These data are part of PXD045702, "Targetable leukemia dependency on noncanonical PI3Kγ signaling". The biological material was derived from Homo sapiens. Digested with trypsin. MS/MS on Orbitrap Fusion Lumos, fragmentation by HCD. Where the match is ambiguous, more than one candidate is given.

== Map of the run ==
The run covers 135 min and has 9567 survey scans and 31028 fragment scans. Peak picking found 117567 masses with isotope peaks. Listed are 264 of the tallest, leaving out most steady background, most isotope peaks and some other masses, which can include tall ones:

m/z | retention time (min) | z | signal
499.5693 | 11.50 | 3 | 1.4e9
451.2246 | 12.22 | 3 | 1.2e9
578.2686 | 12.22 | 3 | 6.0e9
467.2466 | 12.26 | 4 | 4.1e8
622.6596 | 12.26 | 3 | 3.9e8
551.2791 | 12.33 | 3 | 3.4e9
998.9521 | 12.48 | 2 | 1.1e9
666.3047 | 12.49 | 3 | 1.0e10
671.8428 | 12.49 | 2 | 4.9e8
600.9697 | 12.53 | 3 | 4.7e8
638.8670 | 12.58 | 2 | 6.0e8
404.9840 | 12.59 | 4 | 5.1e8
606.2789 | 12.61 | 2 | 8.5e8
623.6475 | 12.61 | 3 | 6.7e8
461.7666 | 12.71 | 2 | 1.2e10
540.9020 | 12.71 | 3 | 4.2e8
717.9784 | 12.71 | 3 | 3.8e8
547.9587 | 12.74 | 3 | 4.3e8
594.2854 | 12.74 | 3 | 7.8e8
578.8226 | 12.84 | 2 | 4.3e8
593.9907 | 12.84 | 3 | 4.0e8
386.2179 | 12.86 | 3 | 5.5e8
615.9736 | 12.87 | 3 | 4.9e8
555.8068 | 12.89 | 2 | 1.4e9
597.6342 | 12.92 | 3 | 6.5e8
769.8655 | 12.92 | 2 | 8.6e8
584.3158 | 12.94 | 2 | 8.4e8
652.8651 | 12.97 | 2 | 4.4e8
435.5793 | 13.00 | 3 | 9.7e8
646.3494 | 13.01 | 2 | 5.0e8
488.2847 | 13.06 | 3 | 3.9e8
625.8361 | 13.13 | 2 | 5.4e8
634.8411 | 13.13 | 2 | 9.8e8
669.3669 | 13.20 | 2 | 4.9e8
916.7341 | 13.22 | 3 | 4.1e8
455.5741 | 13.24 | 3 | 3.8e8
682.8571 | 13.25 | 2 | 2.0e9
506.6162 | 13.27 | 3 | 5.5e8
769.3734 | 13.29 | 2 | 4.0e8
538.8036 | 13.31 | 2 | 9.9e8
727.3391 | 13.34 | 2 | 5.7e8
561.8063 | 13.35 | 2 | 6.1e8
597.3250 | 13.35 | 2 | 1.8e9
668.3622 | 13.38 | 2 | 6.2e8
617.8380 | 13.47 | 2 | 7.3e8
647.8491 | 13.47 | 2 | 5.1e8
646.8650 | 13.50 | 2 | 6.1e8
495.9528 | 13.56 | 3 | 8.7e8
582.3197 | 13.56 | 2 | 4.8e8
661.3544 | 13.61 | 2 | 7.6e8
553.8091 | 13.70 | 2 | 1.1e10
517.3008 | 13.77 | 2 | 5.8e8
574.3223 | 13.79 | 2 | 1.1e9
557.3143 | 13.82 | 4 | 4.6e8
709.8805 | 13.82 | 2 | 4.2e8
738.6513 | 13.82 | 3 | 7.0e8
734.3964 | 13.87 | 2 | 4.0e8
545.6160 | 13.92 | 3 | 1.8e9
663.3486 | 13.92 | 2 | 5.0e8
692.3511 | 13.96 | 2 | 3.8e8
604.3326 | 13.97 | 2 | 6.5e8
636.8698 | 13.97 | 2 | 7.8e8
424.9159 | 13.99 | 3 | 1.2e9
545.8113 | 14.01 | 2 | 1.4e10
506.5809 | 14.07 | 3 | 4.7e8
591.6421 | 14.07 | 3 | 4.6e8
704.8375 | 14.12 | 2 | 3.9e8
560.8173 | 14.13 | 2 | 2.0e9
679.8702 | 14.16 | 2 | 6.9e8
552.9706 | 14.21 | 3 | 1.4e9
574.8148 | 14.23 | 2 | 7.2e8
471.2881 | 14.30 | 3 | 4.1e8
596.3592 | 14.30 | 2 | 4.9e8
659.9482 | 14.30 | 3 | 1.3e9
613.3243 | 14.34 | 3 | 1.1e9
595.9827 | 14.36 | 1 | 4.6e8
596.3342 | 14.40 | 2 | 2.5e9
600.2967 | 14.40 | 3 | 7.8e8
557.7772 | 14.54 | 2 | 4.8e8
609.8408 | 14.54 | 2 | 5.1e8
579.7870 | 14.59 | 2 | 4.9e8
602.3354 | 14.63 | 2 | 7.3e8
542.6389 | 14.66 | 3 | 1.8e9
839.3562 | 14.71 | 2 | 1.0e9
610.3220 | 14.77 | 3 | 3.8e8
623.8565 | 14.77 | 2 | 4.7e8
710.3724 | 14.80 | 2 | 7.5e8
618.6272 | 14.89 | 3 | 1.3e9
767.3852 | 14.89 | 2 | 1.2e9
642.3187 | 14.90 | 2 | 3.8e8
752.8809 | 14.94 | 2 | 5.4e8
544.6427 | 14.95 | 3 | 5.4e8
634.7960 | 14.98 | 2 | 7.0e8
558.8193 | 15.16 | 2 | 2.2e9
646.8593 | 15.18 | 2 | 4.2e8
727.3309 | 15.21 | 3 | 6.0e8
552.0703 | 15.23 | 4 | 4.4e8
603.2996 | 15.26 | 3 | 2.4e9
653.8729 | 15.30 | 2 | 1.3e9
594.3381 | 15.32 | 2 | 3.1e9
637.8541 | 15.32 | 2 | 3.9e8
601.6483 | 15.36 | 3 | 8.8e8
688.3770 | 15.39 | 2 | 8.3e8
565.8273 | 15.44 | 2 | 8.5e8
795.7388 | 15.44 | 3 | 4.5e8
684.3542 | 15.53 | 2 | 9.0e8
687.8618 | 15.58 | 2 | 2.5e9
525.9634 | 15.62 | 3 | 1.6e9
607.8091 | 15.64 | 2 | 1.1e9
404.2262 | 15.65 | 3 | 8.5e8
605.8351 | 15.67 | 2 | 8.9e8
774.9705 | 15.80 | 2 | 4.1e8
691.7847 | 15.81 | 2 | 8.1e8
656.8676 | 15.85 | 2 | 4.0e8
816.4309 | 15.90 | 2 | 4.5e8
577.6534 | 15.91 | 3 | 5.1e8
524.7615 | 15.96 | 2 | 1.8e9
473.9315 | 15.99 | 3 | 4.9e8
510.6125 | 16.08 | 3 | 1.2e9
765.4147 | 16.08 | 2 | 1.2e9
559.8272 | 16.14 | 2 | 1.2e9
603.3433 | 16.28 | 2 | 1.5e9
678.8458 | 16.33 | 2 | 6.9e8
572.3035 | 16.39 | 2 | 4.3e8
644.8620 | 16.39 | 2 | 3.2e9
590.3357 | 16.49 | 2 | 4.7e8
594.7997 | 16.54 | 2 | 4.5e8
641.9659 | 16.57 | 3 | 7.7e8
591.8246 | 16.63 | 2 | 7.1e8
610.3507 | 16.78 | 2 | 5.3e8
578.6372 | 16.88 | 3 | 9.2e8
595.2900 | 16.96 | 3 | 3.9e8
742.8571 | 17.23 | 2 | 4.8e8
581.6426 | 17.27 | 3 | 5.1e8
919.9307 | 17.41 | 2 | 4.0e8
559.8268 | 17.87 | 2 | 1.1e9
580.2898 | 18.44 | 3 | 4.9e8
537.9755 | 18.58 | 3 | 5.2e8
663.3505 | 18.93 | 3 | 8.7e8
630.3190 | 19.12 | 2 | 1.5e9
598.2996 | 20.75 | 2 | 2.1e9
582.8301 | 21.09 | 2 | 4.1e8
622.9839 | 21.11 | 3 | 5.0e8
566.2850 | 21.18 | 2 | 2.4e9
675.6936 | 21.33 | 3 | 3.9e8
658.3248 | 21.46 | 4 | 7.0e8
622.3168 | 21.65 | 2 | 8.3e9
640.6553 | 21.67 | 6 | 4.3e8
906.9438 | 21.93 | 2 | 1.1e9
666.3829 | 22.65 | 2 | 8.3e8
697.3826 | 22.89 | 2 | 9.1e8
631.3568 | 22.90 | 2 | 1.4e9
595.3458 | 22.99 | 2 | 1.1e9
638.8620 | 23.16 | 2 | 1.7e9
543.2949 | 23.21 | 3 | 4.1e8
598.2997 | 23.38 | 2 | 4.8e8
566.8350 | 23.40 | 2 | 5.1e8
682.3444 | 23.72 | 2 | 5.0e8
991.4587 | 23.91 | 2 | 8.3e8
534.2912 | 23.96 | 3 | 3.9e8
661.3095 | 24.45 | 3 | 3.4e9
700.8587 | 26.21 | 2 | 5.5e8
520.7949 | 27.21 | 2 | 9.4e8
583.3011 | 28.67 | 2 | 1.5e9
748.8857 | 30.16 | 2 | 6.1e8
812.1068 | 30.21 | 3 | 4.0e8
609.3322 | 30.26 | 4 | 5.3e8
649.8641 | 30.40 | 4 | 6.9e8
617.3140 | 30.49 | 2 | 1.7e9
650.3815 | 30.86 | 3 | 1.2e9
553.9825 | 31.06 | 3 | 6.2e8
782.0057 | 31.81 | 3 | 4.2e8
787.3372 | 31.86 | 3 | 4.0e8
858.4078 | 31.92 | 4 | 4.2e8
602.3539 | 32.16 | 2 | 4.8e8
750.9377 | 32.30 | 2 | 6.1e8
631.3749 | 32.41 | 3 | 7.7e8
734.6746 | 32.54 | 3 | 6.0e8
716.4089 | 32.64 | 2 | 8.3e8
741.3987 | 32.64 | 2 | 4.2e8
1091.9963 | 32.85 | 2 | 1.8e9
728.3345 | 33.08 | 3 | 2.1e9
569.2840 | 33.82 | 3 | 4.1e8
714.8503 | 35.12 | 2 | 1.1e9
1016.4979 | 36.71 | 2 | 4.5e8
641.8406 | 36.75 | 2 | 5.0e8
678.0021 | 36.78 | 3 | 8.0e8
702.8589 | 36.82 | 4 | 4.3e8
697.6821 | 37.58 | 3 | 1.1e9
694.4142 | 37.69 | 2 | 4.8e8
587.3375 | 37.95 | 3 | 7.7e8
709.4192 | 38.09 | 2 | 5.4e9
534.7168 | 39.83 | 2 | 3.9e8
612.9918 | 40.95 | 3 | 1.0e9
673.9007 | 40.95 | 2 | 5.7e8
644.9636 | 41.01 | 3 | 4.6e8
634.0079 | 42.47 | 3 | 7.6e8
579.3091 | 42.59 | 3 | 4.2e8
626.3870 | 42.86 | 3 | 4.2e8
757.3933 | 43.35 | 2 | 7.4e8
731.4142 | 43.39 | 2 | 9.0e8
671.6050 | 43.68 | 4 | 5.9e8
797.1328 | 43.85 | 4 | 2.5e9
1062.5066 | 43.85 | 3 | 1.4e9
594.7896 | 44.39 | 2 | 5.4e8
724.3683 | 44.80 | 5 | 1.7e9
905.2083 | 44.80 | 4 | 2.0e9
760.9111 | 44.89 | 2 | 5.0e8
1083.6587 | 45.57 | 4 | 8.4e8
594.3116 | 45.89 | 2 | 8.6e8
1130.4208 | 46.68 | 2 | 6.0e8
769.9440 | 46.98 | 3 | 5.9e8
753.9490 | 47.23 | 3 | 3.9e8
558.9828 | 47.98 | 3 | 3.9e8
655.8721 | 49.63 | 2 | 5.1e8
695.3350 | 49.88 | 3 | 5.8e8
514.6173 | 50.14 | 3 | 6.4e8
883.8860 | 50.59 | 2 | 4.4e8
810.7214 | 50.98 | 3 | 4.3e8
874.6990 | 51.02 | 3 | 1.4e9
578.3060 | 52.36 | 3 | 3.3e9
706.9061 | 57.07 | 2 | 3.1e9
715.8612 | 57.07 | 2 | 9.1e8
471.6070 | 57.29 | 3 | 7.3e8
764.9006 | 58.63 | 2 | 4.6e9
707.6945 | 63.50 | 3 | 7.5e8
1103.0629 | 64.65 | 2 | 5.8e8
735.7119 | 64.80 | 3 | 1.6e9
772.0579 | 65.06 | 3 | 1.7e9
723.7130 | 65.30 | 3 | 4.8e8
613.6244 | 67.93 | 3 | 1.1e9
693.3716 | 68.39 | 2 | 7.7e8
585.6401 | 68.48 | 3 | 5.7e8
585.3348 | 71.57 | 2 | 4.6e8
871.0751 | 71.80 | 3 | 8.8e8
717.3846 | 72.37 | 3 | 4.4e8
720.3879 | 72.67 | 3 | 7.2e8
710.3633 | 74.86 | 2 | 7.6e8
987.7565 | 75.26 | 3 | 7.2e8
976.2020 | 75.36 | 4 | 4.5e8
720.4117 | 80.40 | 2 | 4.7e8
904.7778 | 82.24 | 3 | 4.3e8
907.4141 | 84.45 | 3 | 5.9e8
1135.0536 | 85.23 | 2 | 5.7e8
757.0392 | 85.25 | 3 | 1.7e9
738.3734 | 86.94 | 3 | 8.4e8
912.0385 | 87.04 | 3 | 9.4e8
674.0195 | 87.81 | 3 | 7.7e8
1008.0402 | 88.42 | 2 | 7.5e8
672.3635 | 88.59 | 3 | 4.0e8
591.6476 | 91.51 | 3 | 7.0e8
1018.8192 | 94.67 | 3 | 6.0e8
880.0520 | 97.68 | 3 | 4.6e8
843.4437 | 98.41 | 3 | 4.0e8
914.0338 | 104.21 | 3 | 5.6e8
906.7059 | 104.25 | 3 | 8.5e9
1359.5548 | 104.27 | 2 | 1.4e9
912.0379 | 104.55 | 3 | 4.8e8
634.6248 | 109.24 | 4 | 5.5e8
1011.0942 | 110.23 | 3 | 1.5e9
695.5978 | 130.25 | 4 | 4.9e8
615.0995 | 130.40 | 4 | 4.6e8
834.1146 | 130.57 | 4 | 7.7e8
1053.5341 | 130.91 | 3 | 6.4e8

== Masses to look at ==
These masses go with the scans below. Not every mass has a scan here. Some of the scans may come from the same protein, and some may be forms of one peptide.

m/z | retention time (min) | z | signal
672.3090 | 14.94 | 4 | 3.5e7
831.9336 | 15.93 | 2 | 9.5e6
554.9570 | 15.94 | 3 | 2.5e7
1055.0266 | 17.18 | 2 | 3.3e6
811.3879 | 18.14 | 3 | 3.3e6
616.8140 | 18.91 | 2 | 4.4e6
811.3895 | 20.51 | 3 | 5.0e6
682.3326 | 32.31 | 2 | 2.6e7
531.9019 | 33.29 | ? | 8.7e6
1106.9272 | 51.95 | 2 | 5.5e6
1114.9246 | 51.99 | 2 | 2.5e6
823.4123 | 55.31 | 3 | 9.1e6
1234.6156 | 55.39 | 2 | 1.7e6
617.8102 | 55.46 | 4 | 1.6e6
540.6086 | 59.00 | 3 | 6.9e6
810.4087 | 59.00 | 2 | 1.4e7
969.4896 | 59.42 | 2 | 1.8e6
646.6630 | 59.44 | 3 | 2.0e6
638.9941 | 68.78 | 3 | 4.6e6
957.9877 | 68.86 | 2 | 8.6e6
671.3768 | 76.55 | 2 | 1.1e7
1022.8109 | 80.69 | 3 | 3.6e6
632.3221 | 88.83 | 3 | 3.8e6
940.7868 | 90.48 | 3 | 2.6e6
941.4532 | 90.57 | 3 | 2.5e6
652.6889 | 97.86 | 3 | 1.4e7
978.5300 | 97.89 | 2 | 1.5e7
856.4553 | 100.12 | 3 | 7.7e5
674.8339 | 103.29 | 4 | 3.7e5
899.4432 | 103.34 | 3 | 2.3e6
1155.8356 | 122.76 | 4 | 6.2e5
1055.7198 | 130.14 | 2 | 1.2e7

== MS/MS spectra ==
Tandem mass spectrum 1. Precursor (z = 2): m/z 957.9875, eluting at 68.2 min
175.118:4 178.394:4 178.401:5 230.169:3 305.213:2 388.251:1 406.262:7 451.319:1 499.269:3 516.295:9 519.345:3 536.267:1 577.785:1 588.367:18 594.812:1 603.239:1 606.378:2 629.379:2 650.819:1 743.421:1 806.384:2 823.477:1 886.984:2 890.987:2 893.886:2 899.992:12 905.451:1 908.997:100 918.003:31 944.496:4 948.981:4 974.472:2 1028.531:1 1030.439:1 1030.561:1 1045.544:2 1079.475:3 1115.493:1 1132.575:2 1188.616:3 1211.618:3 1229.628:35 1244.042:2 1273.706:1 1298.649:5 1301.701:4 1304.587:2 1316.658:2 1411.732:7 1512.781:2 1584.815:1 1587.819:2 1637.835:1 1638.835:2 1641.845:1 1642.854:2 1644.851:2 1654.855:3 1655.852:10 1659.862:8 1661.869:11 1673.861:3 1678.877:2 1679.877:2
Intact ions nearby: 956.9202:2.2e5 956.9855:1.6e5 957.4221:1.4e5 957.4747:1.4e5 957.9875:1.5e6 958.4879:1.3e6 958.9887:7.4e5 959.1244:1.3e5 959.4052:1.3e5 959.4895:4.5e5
Top hit: [TMTpro]-TIS[Phospho]PSTSNNIPLMR
Confidence: 99%
From: Serine/threonine-protein kinase D1 (PRKD1, Q15139) (or a close relative)
Annotated peaks: 175.12: y1; 305.21: cleaved tag; 406.26: b1; 499.27: y4-NH3; 516.30: y4; 519.35: b2; 588.37: b3-H3PO4; 629.38: y5; 743.42: y6; 909.00: precursor-H3PO4++; 944.50: y8; 948.98: precursor-H2O++; 1045.54: y9; 1132.58: y10; 1188.62: b9-H3PO4; 1211.62: y11-H2O; 1229.63: y11; 1298.65: y12-H3PO4; 1301.70: b10-H3PO4; 1411.73: y13-H3PO4

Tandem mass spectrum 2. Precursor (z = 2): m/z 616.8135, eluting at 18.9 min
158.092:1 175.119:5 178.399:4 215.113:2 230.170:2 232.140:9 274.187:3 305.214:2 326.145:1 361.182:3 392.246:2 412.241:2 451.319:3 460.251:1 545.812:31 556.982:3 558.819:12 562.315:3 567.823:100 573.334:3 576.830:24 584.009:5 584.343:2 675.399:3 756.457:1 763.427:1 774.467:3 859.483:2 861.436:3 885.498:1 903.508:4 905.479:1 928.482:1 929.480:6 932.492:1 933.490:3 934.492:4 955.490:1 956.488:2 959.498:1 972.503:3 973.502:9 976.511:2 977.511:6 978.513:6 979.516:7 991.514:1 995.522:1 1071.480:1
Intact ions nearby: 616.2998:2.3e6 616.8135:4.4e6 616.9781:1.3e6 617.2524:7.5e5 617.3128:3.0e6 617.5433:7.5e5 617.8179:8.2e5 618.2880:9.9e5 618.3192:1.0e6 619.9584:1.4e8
Top hit: [TMTpro]-STS[Phospho]LVEGR
Confidence: 65%
Alternatives: [TMTpro]-ST[Phospho]SLVEGR, 30%; [TMTpro]-S[Phospho]TSLVEGR, 5%
From: mRNA decay activator protein ZFP36 (ZFP36, P26651)
Annotated peaks (best match): 158.09: y1-NH3; 175.12: y1; 215.11: y2-NH3; 232.14: y2; 305.21: cleaved tag; 361.18: y3; 392.25: b1; 460.25: y4; 562.32: b3-H3PO4; 567.82: precursor-H3PO4++; 573.33: y5; 675.40: b4-H3PO4; 774.47: b5-H3PO4; 903.51: b6-H3PO4

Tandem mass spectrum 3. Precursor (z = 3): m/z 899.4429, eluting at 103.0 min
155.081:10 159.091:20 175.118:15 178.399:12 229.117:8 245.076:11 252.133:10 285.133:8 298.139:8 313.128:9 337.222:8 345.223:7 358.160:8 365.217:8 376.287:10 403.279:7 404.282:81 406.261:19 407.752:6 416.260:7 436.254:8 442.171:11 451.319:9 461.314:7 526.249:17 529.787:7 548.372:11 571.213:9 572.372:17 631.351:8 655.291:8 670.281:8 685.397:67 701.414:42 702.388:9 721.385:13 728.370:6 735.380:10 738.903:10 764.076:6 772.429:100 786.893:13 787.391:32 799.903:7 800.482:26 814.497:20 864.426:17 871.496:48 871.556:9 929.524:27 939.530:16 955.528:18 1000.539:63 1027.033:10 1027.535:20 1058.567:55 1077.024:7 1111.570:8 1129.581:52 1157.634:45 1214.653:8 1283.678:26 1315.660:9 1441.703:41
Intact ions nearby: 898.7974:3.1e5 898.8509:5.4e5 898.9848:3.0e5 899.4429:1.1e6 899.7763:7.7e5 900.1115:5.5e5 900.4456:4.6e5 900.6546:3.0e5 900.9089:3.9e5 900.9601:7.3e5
Top hit: [TMTpro]-VPAELDEVGS[Phospho]WEEVSPATAAVR
Confidence: 99%
From: Rho GTPase-activating protein 27 (ARHGAP27, Q6ZUM4)
Annotated peaks: 159.09: imm. W; 175.12: y1; 229.12: internal LD; 245.08: internal DE; 298.14: internal PAE; 345.22: y3; 358.16: internal ELD; 376.29: a1; 404.28: b1; 416.26: y4; 436.25: y9++; 526.25: internal PAELD; 572.37: b3; 655.29: internal PAELDE; 685.40: y7; 701.41: b4; 772.43: y8; 814.50: b5; 871.50: y9; 929.52: b6; 1000.54: y10; 1058.57: b7; 1111.57: y11-H2O; 1129.58: y11; 1157.63: b8; 1214.65: b9; 1283.68: b10-H3PO4; 1315.66: y12; 1441.70: y14-H3PO4

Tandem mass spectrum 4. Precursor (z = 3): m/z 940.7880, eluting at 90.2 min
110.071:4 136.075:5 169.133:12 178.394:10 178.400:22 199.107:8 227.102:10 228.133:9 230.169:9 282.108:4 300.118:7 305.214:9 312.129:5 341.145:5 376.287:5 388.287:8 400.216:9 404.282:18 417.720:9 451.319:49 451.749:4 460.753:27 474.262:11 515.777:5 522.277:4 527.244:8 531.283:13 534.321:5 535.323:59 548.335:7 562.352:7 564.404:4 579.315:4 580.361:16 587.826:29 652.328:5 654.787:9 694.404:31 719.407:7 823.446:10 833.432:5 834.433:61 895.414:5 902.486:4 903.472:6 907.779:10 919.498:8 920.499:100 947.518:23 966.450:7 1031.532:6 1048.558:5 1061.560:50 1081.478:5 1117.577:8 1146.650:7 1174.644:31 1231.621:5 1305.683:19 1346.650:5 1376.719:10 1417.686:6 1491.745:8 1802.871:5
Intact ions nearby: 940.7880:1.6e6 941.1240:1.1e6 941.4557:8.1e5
Top hit: [TMTpro]-VMPSDLNLMADNS[Phospho]QPENEK[TMTpro]
Confidence: 99%
From: Forkhead box protein K2 (FOXK2, Q01167)
Annotated peaks: 199.11: internal PE-CO; 227.10: internal PE; 228.13: internal LN; 282.11: internal PSD-H2O; 300.12: internal PSD; 305.21: cleaved tag; 341.15: internal PEN; 376.29: a1; 404.28: b1; 451.32: y1; 451.75: y5-H2O++; 460.75: y5++; 515.78: y6-H2O++; 527.24: internal PSDLN; 535.32: b2; 562.35: y2-H2O; 580.36: y2; 694.40: y3; 719.41: b4; 823.45: y4; 834.43: b5; 902.49: y5-H2O; 903.47: y5-NH3; 920.50: y5; 947.52: b6; 1031.53: y6-NH3; 1048.56: y6; 1061.56: b7; 1117.58: y7-H3PO4; 1146.65: a8; 1174.64: b8; 1231.62: y8-H3PO4; 1305.68: b9; 1346.65: y9-H3PO4; 1376.72: b10; 1417.69: y10-H3PO4; 1491.75: b11; 1802.87: b14-H3PO4

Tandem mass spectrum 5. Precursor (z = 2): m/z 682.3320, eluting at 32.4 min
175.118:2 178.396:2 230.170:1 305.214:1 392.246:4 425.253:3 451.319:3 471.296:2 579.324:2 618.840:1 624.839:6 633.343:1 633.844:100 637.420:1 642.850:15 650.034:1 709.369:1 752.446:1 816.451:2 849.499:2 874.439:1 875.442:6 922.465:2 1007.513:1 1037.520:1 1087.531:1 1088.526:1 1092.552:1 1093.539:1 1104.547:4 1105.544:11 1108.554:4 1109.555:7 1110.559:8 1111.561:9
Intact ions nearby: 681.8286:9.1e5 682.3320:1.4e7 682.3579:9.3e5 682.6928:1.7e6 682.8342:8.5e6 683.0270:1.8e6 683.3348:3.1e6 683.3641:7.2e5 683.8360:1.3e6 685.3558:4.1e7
Top hit: [TMTpro]-SPS[Phospho]ESFIGR
Confidence: 70%
Alternatives: [TMTpro]-S[Phospho]PSESFIGR, 15%
From: Serine/threonine-protein kinase D1 (PRKD1, Q15139)
Annotated peaks (best match): 175.12: y1; 305.21: cleaved tag; 392.25: b1; 471.30: b2-H2O; 579.32: y5; 633.34: precursor-H3PO4++; 874.44: y8-H3PO4

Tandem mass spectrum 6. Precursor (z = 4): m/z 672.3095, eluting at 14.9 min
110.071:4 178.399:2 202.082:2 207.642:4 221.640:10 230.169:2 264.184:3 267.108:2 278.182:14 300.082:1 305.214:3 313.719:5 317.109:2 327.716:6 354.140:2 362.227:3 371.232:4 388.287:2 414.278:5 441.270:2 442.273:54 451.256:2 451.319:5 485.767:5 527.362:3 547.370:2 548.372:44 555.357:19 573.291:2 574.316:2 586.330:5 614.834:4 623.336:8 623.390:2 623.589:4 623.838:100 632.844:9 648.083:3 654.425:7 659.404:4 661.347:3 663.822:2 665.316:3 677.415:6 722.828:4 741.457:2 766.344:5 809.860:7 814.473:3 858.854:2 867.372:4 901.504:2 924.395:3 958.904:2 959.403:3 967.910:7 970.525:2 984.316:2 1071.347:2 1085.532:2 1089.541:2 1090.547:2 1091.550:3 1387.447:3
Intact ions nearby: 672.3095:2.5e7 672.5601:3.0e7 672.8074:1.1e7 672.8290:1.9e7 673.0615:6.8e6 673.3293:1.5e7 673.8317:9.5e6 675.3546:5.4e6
Top hit: [TMTpro]-HIVSNDSSDS[Phospho]DDESHEPK[TMTpro]
Confidence: 98%
From: Cytosolic phospholipase A2 (PLA2G4A, P47712)
Annotated peaks: 110.07: imm. H; 202.08: internal SN; 221.64: b1++; 267.11: internal HE; 278.18: b2++; 305.21: cleaved tag; 317.11: internal SND; 327.72: b3++; 354.14: internal ESH; 362.23: b4-H2O++; 371.23: b4++; 414.28: a1; 442.27: b1; 451.26: y5++; 451.32: y1; 485.77: b6++; 527.36: a2; 548.37: y2; 555.36: b2; 573.29: y7++; 654.43: b3; 659.40: y3-H2O; 665.32: y9-H3PO4++; 677.42: y3; 722.83: y10-H3PO4++; 741.46: b4; 766.34: y11-H3PO4++; 809.86: y12-H3PO4++; 814.47: y4; 858.85: y12++; 867.37: y13-H3PO4++; 901.50: y5; 924.40: y14-H3PO4++; 967.91: y15-H3PO4++; 970.53: b6

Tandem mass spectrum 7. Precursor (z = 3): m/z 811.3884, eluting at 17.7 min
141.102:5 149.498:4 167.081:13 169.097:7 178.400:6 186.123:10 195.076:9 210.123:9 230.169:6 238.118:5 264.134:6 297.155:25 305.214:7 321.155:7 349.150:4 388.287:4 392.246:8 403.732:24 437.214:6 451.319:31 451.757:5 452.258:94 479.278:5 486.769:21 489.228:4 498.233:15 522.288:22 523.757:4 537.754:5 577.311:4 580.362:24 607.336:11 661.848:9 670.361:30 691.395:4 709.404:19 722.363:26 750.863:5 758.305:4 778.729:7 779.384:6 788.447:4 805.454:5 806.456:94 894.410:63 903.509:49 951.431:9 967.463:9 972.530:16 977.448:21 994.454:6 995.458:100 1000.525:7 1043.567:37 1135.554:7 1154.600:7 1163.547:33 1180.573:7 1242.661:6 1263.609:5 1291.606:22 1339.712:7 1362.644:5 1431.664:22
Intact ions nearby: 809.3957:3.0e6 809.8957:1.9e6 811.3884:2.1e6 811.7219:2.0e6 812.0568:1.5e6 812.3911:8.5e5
Top hit: [TMTpro]-SSQDGDTPAQAS[Phospho]PPEEK[TMTpro]
Confidence: 99%
From: Rho GTPase-activating protein 27 (ARHGAP27, Q6ZUM4)
Annotated peaks: 141.10: internal PA-CO; 169.10: internal PA; 297.16: internal PAQ; 305.21: cleaved tag; 392.25: b1; 403.73: y4++; 451.32: y1; 452.26: y5++; 479.28: b2; 486.77: y6-H3PO4++; 522.29: y7-H3PO4++; 580.36: y2; 607.34: b3; 670.36: y10-H3PO4++; 691.40: y3-H2O; 709.40: y3; 722.36: b4; 778.73: precursor-H3PO4+++; 779.38: b5; 788.45: y4-H2O; 806.46: y4; 894.41: b6; 903.51: y5; 967.46: a7; 972.53: y6-H3PO4; 977.45: y15++; 995.46: b7; 1043.57: y7-H3PO4; 1135.55: a9; 1163.55: b9; 1242.66: y9-H3PO4; 1263.61: a10; 1291.61: b10; 1339.71: y10-H3PO4; 1362.64: b11; 1431.66: b12-H3PO4

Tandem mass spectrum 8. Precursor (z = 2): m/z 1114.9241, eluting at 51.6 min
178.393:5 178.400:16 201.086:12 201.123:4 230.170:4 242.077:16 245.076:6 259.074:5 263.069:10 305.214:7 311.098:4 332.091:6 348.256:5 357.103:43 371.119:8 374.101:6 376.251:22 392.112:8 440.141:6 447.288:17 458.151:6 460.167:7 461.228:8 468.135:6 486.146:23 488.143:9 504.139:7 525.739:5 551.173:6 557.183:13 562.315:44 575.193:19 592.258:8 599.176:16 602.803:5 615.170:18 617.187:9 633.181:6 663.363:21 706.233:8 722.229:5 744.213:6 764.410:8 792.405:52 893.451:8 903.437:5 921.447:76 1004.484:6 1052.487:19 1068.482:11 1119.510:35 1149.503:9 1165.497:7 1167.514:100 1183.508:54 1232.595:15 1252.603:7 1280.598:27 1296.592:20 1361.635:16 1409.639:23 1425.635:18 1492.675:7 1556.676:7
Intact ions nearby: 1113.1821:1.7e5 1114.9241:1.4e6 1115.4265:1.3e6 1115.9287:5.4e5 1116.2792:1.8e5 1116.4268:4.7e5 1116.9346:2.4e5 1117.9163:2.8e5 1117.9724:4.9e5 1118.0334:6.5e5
Top hit: [TMTpro]-AADTEEM[Oxidation]DIEMDS[Phospho]GDEA
Confidence: 80%
Alternatives: [TMTpro]-AADTEEMDIEM[Oxidation]DS[Phospho]GDEA, 15%
From: Methyl-CpG-binding domain protein 2 (MBD2, Q9UBB5)
Annotated peaks (best match): 201.09: y2-H2O; 245.08: internal DE; 263.07: internal M[Oxidation]D; 305.21: cleaved tag; 348.26: a1; 374.10: internal EM[Oxidation]D-H2O; 376.25: b1; 392.11: internal EM[Oxidation]D; 447.29: b2; 460.17: y5-H3PO4; 562.32: b3; 575.19: y6-H3PO4; 663.36: b4; 706.23: y7-H3PO4; 764.41: a5; 792.41: b5; 893.45: a6; 903.44: b6-H2O; 921.45: b6; 1004.48: b7-CH4SO; 1068.48: b7; 1119.51: b8-CH4SO; 1165.50: b8-H2O; 1183.51: b8; 1232.60: b9-CH4SO; 1296.59: b9; 1361.64: b10-CH4SO; 1425.64: b10; 1492.68: b11-CH4SO; 1556.68: b11

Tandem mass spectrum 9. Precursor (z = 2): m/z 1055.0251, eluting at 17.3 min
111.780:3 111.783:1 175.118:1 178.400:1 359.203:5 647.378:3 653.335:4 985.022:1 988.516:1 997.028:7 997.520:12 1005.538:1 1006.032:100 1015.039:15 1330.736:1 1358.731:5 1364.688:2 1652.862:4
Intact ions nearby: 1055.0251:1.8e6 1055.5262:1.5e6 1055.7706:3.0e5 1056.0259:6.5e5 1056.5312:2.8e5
Top hit: [TMTpro]-RADLNQGIGEPQS[Phospho]PSR
Confidence: 90%
From: EF-hand domain-containing protein D2 (EFHD2, Q96C19)
Annotated peaks: 175.12: y1; 359.20: y3; 647.38: b3; 653.34: y6-H3PO4; 1006.03: precursor-H3PO4++; 1330.74: a10; 1358.73: b10; 1364.69: y13-H3PO4; 1652.86: b13-H3PO4

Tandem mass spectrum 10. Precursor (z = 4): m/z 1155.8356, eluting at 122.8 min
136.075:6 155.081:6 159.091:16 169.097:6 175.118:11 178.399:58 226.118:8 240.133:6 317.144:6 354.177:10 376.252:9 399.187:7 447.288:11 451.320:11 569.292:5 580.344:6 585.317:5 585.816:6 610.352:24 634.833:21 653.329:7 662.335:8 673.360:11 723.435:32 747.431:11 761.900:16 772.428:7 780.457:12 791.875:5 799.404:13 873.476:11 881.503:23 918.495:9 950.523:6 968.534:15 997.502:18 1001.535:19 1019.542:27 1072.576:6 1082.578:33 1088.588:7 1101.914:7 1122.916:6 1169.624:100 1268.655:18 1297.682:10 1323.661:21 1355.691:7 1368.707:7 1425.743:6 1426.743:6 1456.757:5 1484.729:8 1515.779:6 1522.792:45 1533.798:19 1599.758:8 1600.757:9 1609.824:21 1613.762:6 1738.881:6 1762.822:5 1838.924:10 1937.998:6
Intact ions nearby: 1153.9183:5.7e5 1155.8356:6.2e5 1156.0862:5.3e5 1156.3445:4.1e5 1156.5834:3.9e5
Top hit: no confident match

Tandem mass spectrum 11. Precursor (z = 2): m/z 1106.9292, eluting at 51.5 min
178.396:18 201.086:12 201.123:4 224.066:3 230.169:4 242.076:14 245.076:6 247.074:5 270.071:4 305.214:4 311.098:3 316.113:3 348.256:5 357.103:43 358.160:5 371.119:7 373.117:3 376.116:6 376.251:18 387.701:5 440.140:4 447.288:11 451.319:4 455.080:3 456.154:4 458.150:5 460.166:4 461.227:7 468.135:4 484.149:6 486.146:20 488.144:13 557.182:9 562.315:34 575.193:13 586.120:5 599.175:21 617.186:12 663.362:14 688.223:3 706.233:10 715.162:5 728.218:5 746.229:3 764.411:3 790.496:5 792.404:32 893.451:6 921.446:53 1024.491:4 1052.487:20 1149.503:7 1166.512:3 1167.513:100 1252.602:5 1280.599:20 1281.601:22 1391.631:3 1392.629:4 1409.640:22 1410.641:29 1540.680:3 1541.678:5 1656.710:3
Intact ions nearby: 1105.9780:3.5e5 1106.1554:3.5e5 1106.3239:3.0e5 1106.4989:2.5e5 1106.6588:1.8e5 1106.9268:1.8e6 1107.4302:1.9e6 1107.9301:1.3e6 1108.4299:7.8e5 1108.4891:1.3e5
Top hit: [TMTpro]-AADTEEMDIEMDS[Phospho]GDEA
Confidence: 99%
From: Methyl-CpG-binding domain protein 2 (MBD2, Q9UBB5)
Annotated peaks: 201.09: y2-H2O; 245.08: internal DE; 247.07: internal MD; 305.21: cleaved tag; 316.11: y3-H2O; 348.26: a1; 358.16: internal DIE; 376.12: internal EMD; 376.25: b1; 447.29: b2; 455.08: internal DS[Phospho]GD; 460.17: y5-H3PO4; 562.32: b3; 575.19: y6-H3PO4; 663.36: b4; 706.23: y7-H3PO4; 764.41: a5; 792.40: b5; 893.45: a6; 921.45: b6; 1024.49: a7; 1052.49: b7; 1149.50: b8-H2O; 1167.51: b8; 1252.60: a9; 1280.60: b9; 1281.60: b9 isotope; 1391.63: b10-H2O; 1392.63: b10-H2O isotope; 1409.64: b10; 1410.64: b10 isotope; 1540.68: b11; 1541.68: b11 isotope

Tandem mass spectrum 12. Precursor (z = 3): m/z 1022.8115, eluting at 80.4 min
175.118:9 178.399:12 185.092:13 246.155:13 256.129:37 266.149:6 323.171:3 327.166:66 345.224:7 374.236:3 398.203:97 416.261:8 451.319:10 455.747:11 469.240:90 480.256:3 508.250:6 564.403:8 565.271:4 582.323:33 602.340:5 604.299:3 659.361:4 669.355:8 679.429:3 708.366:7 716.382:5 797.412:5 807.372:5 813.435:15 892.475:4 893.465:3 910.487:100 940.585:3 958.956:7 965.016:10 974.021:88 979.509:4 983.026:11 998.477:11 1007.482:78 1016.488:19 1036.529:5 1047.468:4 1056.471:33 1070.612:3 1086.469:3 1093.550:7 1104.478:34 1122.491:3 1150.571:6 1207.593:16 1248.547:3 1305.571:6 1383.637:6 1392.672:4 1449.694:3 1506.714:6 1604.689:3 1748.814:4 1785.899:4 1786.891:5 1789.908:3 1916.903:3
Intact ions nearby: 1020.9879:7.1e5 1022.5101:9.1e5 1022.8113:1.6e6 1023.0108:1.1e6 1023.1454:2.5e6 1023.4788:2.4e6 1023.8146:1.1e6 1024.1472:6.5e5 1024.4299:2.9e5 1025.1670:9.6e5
Top hit: [Acetyl]-AAAAAALSGAGTPPAGGGAGGGGAGGGGS[Phospho]PPGGWAVAR
Confidence: 99%
From: Forkhead box protein K2 (FOXK2, Q01167)
Annotated peaks: 175.12: y1; 185.09: b2; 246.16: y2; 256.13: b3; 266.15: internal PPA; 323.17: internal PPAG; 327.17: b4; 345.22: y3; 398.20: b5; 416.26: y4; 455.75: y9++; 469.24: b6; 582.32: b7; 602.34: y5; 604.30: y14-H3PO4++; 659.36: y6; 669.36: b8; 708.37: b9-H2O; 716.38: y7; 797.41: b10; 813.44: y8; 893.47: y9-NH3; 910.49: y9; 958.96: y25-H3PO4++; 979.51: y10-H3PO4; 1007.48: y26-H3PO4++; 1036.53: y11-H3PO4; 1047.47: y26-H2O++; 1056.47: y26++; 1093.55: y12-H3PO4; 1150.57: y13-H3PO4; 1207.59: y14-H3PO4; 1248.55: y13; 1305.57: y14; 1392.67: y17-H3PO4; 1449.69: y18-H3PO4; 1506.71: y19-H3PO4; 1604.69: y19; 1748.81: y23-H3PO4; 1916.90: y25-H3PO4

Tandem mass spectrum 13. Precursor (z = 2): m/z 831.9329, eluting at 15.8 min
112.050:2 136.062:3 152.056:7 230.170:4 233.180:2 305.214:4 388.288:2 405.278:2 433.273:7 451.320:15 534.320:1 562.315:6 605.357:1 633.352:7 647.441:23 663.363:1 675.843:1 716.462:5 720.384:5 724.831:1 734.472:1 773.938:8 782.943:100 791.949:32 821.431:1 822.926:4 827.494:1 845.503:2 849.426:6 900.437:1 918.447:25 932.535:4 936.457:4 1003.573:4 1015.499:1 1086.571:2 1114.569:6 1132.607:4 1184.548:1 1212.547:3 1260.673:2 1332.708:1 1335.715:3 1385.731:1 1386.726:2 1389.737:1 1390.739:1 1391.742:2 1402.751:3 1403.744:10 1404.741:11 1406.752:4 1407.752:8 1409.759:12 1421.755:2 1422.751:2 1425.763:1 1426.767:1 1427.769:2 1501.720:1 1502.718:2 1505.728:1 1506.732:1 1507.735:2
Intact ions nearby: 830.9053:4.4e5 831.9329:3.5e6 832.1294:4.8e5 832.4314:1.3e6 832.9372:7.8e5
Top hit: [TMTpro]-QEASES[Phospho]PVK[TMTpro]
Confidence: 99%
From: Forkhead box protein K2 (FOXK2, Q01167)
Annotated peaks: 305.21: cleaved tag; 405.28: a1; 433.27: b1; 451.32: y1; 534.32: a2; 562.32: b2; 605.36: a3; 633.35: b3; 647.44: y3; 716.46: y4-H3PO4; 720.38: b4; 782.94: precursor-H3PO4++; 821.43: a5; 822.93: precursor-H2O++; 845.50: y5-H3PO4; 849.43: b5; 918.45: b6-H3PO4; 932.54: y6-H3PO4; 1003.57: y7-H3PO4; 1015.50: b7-H3PO4; 1114.57: b8-H3PO4; 1132.61: y8-H3PO4; 1184.55: a8; 1212.55: b8

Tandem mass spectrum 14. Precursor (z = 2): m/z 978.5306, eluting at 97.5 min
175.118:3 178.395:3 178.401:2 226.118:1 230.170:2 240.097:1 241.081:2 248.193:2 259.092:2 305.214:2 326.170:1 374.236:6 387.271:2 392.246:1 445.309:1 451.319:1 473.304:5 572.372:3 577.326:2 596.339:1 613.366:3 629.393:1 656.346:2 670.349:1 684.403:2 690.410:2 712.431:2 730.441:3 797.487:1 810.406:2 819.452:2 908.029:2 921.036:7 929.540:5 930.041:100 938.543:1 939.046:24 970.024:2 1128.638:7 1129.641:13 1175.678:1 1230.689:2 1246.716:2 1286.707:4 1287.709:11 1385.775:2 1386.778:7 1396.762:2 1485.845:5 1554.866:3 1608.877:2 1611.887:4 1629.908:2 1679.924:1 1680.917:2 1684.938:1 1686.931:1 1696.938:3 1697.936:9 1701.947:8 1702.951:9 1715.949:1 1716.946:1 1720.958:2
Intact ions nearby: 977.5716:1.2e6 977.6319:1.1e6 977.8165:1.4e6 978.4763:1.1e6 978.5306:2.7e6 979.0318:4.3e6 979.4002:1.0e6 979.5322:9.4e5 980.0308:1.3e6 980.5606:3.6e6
Top hit: [TMTpro]-S[Phospho]VVGTPAYLAPEVLR
Confidence: 99%
From: Serine/threonine-protein kinase D1 (PRKD1, Q15139) (or a close relative)
Annotated peaks: 175.12: y1; 305.21: cleaved tag; 387.27: y3; 473.30: b2-H3PO4; 572.37: b3-H3PO4; 596.34: y5-NH3; 613.37: y5; 629.39: b4-H3PO4; 670.35: b3; 684.40: y6; 730.44: b5-H3PO4; 797.49: y7; 810.41: b5-H2O; 929.54: precursor-H3PO4++; 970.02: precursor-NH3++; 1128.64: y10; 1286.71: y12; 1385.78: y13

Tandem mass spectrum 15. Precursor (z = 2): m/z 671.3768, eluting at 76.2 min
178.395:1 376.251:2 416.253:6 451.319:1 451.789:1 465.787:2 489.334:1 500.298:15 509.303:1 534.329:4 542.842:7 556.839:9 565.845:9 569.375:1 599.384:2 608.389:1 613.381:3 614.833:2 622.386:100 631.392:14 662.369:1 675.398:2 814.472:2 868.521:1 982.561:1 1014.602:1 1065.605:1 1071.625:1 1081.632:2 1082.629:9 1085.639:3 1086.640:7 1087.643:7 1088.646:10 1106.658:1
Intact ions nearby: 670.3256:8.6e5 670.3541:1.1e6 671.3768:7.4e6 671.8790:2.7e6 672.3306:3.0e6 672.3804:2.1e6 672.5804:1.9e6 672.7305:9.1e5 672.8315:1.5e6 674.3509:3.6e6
Top hit: [TMTpro]-ALGERVS[Phospho]IL
Confidence: 95%
From: Serine/threonine-protein kinase D1 (PRKD1, Q15139)
Annotated peaks: 376.25: b1; 416.25: b5++; 465.79: b6++; 489.33: b2; 500.30: b7-H3PO4++; 556.84: b8-H3PO4++; 569.38: y5-H3PO4; 622.39: precursor-H3PO4++; 662.37: precursor-H2O++; 675.40: b4; 814.47: b5-NH3; 868.52: y8-H3PO4

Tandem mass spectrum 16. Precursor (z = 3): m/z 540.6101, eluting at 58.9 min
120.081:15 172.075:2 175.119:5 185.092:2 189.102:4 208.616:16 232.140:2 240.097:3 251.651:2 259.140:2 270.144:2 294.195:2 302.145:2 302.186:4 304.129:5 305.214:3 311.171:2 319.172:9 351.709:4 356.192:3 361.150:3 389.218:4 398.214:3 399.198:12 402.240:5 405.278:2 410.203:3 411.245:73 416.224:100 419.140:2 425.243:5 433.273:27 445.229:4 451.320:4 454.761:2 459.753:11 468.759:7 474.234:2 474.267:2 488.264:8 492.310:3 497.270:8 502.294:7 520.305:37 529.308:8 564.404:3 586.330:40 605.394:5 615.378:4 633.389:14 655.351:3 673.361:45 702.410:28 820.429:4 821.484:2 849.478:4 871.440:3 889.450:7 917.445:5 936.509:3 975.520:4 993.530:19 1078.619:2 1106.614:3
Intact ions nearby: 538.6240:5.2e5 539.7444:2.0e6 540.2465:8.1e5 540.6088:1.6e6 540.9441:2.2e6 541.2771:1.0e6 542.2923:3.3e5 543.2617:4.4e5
Top hit: [TMTpro]-QSIS[Phospho]FSGLPSGR
Confidence: 99%
From: mRNA decay activator protein ZFP36 (ZFP36, P26651)
Annotated peaks: 120.08: imm. F; 175.12: y1; 185.09: internal PS; 208.62: y4++; 232.14: y2; 302.15: y3-NH3; 305.21: cleaved tag; 319.17: y3; 398.21: y4-H2O; 399.20: y4-NH3; 405.28: a1; 416.22: y4; 433.27: b1; 445.23: y9-H3PO4++; 492.31: a2; 502.29: b2-H2O; 520.31: b2; 529.31: y5; 586.33: y6; 605.39: a3; 615.38: b3-H2O; 633.39: b3; 655.35: y7-H2O; 673.36: y7; 702.41: b4-H3PO4; 820.43: y8; 849.48: b5-H3PO4; 889.45: y9-H3PO4; 936.51: b6-H3PO4; 993.53: b7-H3PO4; 1106.61: b8-H3PO4

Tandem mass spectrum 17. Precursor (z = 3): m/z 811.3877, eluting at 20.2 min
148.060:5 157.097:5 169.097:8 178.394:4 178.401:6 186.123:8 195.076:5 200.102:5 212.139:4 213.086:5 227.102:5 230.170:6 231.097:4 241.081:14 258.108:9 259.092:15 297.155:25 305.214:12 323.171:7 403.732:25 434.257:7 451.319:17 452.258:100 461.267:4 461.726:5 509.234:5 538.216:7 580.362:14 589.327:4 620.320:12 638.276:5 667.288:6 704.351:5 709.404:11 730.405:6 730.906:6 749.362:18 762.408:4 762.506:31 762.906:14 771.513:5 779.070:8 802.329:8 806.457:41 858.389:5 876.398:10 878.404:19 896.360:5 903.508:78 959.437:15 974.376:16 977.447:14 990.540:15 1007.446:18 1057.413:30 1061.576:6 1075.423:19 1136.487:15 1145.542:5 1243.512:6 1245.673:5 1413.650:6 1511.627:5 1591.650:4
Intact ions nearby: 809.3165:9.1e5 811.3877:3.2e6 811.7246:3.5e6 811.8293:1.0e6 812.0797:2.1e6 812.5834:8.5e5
Same precursor as scan 7, but 3 min later. A modification may sit on another residue here, which would move the fragments between the two sites. Recurring here: scan 7's y1, y2, y3, y4, y4++, y5 and y5++.
Top hit: [TMTpro]-SS[Phospho]QDGDTPAQASPPEEK[TMTpro]
Confidence: 55%
Alternatives: [TMTpro]-S[Phospho]SQDGDTPAQASPPEEK[TMTpro], 45%
From: Rho GTPase-activating protein 27 (ARHGAP27, Q6ZUM4)
Annotated peaks (best match): 169.10: internal PA; 200.10: internal AQ; 227.10: internal PE; 231.10: internal EE-CO; 241.08: internal EE-H2O; 259.09: internal EE; 297.16: internal PAQ; 305.21: cleaved tag; 403.73: y4++; 451.32: y1; 452.26: y5++; 461.27: b2-H3PO4; 580.36: y2; 589.33: b3-H3PO4; 704.35: b4-H3PO4; 709.40: y3; 802.33: b4; 806.46: y4; 876.40: b6-H3PO4; 903.51: y5; 974.38: b6; 977.45: b7-H3PO4; 990.54: y6; 1057.41: b7-H2O; 1061.58: y7; 1075.42: b7; 1145.54: b9-H3PO4; 1243.51: b9; 1511.63: b12-H2O

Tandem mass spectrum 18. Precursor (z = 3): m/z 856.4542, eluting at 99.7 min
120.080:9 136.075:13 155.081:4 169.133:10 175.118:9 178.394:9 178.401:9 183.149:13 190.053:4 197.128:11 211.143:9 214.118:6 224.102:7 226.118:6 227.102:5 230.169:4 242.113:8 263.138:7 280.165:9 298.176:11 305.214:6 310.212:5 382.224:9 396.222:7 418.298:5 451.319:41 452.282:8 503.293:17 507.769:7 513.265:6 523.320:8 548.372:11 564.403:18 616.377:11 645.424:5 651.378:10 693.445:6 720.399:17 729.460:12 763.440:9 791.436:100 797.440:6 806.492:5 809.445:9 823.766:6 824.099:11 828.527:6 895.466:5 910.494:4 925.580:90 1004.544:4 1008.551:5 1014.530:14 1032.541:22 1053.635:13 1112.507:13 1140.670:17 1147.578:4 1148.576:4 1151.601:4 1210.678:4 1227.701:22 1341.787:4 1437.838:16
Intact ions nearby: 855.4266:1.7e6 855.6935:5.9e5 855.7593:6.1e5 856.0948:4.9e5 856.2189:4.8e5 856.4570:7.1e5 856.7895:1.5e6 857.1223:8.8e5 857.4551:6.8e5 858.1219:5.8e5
Top hit: [TMTpro]-FAQSAPGS[Phospho]PLSSQPVLITVQR
Confidence: 98%
From: Forkhead box protein K2 (FOXK2, Q01167)
Annotated peaks: 120.08: imm. F; 155.08: internal PG; 169.13: internal PV-CO; 175.12: y1; 183.15: internal PL-CO; 197.13: internal PV; 211.14: internal PL; 226.12: internal QP; 280.17: internal PLS-H2O; 298.18: internal PLS; 305.21: cleaved tag; 310.21: internal PVL; 452.28: b1; 503.29: y4; 513.27: internal PLSSQ; 523.32: b2; 616.38: y5; 651.38: b3; 720.40: b4-H2O; 729.46: y6; 791.44: b5-H2O; 809.45: b5; 828.53: y7; 925.58: y8; 1032.54: b8-H3PO4; 1053.64: y9; 1112.51: b8-H2O; 1140.67: y10; 1210.68: y11-NH3; 1227.70: y11; 1437.84: y13

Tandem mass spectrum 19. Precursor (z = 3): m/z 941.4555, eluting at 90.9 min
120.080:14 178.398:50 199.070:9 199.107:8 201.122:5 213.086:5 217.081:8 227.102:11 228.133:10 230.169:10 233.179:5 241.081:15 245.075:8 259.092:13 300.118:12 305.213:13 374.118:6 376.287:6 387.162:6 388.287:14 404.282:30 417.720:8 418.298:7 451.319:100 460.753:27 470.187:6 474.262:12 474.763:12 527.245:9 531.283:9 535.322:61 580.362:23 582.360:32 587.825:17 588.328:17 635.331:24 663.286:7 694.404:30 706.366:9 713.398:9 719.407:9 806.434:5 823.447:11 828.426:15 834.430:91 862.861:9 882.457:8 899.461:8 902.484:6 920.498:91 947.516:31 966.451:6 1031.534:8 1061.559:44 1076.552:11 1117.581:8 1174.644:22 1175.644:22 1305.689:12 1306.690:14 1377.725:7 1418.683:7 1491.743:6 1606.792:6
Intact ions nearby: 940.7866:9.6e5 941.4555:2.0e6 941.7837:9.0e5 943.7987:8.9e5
Top hit: [TMTpro]-VMPSDLNLMADNS[Phospho]QPENEK[TMTpro] picked at isotope +2
Confidence: 98%
From: Forkhead box protein K2 (FOXK2, Q01167)
Annotated peaks: 199.11: internal PE-CO; 227.10: internal PE; 228.13: internal LN; 300.12: internal PSD; 305.21: cleaved tag; 376.29: a1; 404.28: b1; 451.32: y1; 460.75: y5++; 470.19: internal PENE; 527.25: internal PSDLN; 535.32: b2; 580.36: y2; 694.40: y3; 719.41: b4; 806.43: a5; 823.45: y4; 834.43: b5; 902.48: y5-H2O; 920.50: y5; 947.52: b6; 1031.53: y6-NH3; 1061.56: b7; 1117.58: y7-H3PO4; 1174.64: b8; 1175.64: b8 isotope; 1305.69: b9; 1306.69: b9 isotope; 1491.74: b11

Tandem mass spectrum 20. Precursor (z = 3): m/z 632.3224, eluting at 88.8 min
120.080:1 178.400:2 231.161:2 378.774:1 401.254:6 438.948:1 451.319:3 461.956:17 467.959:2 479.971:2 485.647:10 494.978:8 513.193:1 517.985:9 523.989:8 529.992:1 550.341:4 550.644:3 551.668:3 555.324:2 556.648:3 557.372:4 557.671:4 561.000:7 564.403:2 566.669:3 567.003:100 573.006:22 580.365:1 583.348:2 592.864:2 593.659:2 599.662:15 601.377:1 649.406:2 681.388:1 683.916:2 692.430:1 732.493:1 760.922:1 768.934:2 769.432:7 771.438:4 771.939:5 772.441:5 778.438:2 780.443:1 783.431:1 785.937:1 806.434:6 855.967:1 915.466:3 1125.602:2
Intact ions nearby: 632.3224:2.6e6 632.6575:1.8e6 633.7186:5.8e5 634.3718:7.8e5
Top hit: [TMTpro]-RLPIFNRIS[Phospho]VS[Phospho]E
Confidence: 90%
From: mRNA decay activator protein ZFP36 (ZFP36, P26651)
Annotated peaks: 120.08: imm. F; 231.16: b1++; 557.37: b2-NH3; 592.86: b7-NH3++; 599.66: precursor-H3PO4+++; 601.38: b7++; 649.41: b8-NH3++; 692.43: b9-H3PO4++

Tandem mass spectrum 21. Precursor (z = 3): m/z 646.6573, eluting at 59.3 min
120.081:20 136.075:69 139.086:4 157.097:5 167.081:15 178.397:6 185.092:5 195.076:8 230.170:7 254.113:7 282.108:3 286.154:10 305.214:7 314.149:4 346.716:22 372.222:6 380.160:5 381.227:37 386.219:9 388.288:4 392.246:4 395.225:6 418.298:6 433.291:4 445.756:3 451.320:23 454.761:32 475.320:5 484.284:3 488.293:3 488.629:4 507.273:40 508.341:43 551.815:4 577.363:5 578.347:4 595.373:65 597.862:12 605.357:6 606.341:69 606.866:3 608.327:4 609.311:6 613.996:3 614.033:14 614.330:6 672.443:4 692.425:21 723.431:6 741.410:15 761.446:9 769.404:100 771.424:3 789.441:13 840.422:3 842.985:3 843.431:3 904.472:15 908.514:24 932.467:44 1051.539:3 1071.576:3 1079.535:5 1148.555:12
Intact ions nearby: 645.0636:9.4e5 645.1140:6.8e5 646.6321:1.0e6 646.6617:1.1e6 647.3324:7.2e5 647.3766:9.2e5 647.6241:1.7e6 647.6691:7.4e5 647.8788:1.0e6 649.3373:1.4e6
Top hit: [TMTpro]-SDVYYFS[Phospho]PSGK[TMTpro]
Confidence: 99%
From: Methyl-CpG-binding domain protein 2 (MBD2, Q9UBB5)
Annotated peaks: 120.08: imm. F; 136.08: imm. Y; 157.10: internal PS-CO; 167.08: internal PS-H2O; 185.09: internal PS; 305.21: cleaved tag; 346.72: y4++; 381.23: y5-H3PO4++; 392.25: b1; 451.32: y1; 454.76: y6-H3PO4++; 507.27: b2; 508.34: y2; 577.36: y3-H2O; 578.35: a3; 595.37: y3; 606.34: b3; 614.00: precursor-H3PO4+++; 692.43: y4; 741.41: a4; 761.45: y5-H3PO4; 769.40: b4; 904.47: a5; 908.51: y6-H3PO4; 932.47: b5; 1051.54: a6; 1071.58: y7-H3PO4; 1079.54: b6; 1148.56: b7-H3PO4

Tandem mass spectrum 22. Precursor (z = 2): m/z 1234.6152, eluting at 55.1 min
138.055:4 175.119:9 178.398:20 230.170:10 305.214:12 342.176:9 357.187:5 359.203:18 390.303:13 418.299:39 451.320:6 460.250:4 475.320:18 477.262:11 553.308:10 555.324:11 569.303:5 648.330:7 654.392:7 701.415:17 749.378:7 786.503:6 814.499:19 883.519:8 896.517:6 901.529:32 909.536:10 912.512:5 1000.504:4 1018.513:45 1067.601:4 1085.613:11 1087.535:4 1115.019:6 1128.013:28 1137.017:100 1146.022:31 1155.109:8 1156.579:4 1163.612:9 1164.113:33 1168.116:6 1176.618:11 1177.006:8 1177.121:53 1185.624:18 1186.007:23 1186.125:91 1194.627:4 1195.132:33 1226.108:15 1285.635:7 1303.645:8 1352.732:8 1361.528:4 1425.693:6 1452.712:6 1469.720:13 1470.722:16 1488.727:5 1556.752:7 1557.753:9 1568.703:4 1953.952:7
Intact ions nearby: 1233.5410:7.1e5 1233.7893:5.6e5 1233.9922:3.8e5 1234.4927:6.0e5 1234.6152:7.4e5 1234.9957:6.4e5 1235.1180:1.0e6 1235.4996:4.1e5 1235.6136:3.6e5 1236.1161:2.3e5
Top hit: [TMTpro]-LGPELSPSPTS[Phospho]PTATSTTPSR
Confidence: 85%
Alternatives: [TMTpro]-LGPELSPS[Phospho]PTSPTATSTTPSR, 15%
From: mRNA decay activator protein ZFP36 (ZFP36, P26651)
Annotated peaks (best match): 175.12: y1; 305.21: cleaved tag; 342.18: y3-NH3; 359.20: y3; 390.30: a1; 418.30: b1; 460.25: y4; 475.32: b2; 648.33: y6; 701.42: b4; 749.38: y7; 786.50: a5; 814.50: b5; 883.52: b6-H2O; 901.53: b6; 1000.50: y10-H2O; 1018.51: y10; 1067.60: b8-H2O; 1085.61: b8; 1087.54: y11-H3PO4; 1185.62: precursor-H3PO4++; 1226.11: precursor-NH3++; 1285.64: y13-H3PO4; 1352.73: b11-H3PO4; 1469.72: y15-H3PO4; 1470.72: y15-H3PO4 isotope; 1556.75: y16-H3PO4; 1557.75: y16-H3PO4 isotope

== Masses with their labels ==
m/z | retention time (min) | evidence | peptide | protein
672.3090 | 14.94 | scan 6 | [TMTpro]-HIVSNDSSDS[Phospho]DDESHEPK[TMTpro] | PLA2G4A
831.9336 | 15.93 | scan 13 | [TMTpro]-QEASES[Phospho]PVK[TMTpro] | FOXK2
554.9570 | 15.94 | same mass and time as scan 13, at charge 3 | [TMTpro]-QEASES[Phospho]PVK[TMTpro] | FOXK2
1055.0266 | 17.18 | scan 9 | [TMTpro]-RADLNQGIGEPQS[Phospho]PSR | EFHD2
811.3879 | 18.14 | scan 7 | [TMTpro]-SSQDGDTPAQAS[Phospho]PPEEK[TMTpro] | ARHGAP27
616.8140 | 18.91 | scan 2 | [TMTpro]-STS[Phospho]LVEGR (site uncertain) | ZFP36
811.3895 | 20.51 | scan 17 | [TMTpro]-SS[Phospho]QDGDTPAQASPPEEK[TMTpro] (site uncertain) | ARHGAP27
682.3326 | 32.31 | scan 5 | [TMTpro]-SPS[Phospho]ESFIGR (site uncertain) | PRKD1
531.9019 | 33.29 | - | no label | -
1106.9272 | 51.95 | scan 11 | [TMTpro]-AADTEEMDIEMDS[Phospho]GDEA | MBD2
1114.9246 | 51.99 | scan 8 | [TMTpro]-AADTEEM[Oxidation]DIEMDS[Phospho]GDEA (site uncertain) | MBD2
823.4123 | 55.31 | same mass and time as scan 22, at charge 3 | [TMTpro]-LGPELSPSPTS[Phospho]PTATSTTPSR (site uncertain) | ZFP36
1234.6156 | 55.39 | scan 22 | [TMTpro]-LGPELSPSPTS[Phospho]PTATSTTPSR (site uncertain) | ZFP36
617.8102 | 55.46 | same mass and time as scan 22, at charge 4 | [TMTpro]-LGPELSPSPTS[Phospho]PTATSTTPSR (site uncertain) | ZFP36
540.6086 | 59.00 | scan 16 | [TMTpro]-QSIS[Phospho]FSGLPSGR | ZFP36
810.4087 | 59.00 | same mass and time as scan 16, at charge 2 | [TMTpro]-QSIS[Phospho]FSGLPSGR | ZFP36
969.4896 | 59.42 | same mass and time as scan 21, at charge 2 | [TMTpro]-SDVYYFS[Phospho]PSGK[TMTpro] | MBD2
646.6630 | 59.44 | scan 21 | [TMTpro]-SDVYYFS[Phospho]PSGK[TMTpro] | MBD2
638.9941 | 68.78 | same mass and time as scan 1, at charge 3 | [TMTpro]-TIS[Phospho]PSTSNNIPLMR | PRKD1 (or a close relative)
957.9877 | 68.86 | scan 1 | [TMTpro]-TIS[Phospho]PSTSNNIPLMR | PRKD1 (or a close relative)
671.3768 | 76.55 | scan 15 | [TMTpro]-ALGERVS[Phospho]IL | PRKD1
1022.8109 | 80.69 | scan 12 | [Acetyl]-AAAAAALSGAGTPPAGGGAGGGGAGGGGS[Phospho]PPGGWAVAR | FOXK2
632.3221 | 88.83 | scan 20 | [TMTpro]-RLPIFNRIS[Phospho]VS[Phospho]E | ZFP36
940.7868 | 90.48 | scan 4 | [TMTpro]-VMPSDLNLMADNS[Phospho]QPENEK[TMTpro] | FOXK2
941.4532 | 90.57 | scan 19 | [TMTpro]-VMPSDLNLMADNS[Phospho]QPENEK[TMTpro] picked at isotope +2 | FOXK2
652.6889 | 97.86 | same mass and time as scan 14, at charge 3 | [TMTpro]-S[Phospho]VVGTPAYLAPEVLR | PRKD1 (or a close relative)
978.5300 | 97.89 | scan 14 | [TMTpro]-S[Phospho]VVGTPAYLAPEVLR | PRKD1 (or a close relative)
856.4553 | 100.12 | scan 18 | [TMTpro]-FAQSAPGS[Phospho]PLSSQPVLITVQR | FOXK2
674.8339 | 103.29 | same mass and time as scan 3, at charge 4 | [TMTpro]-VPAELDEVGS[Phospho]WEEVSPATAAVR | ARHGAP27
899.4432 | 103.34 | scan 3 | [TMTpro]-VPAELDEVGS[Phospho]WEEVSPATAAVR | ARHGAP27
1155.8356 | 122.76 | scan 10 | no label | -
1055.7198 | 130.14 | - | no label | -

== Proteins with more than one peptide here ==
- Scans 1, 5, 14 and 15: 4 peptides of Serine/threonine-protein kinase D1 (PRKD1, Q15139). These scans cover residues 235-243, 395-408, 742-756 and 904-912 of its 912 residues. 2 of the peptides could also come from a close relative.
- Scans 2, 16, 20 and 22: 4 peptides of mRNA decay activator protein ZFP36 (ZFP36, P26651). These scans cover residues 58-65, 83-103, 183-194 and 315-326 of its 326 residues.
- Scans 3, 7 and 17: 2 peptides of Rho GTPase-activating protein 27 (ARHGAP27, Q6ZUM4). These scans cover residues 455-493 of its 889 residues.
- Scans 4, 12, 13, 18 and 19: 4 peptides of Forkhead box protein K2 (FOXK2, Q01167). These scans cover residues 2-39, 165-173, 227-245 and 421-441 of its 660 residues.
- Scans 8, 11 and 21: 2 peptides of Methyl-CpG-binding domain protein 2 (MBD2, Q9UBB5). These scans cover residues 175-185 and 395-411 of its 411 residues.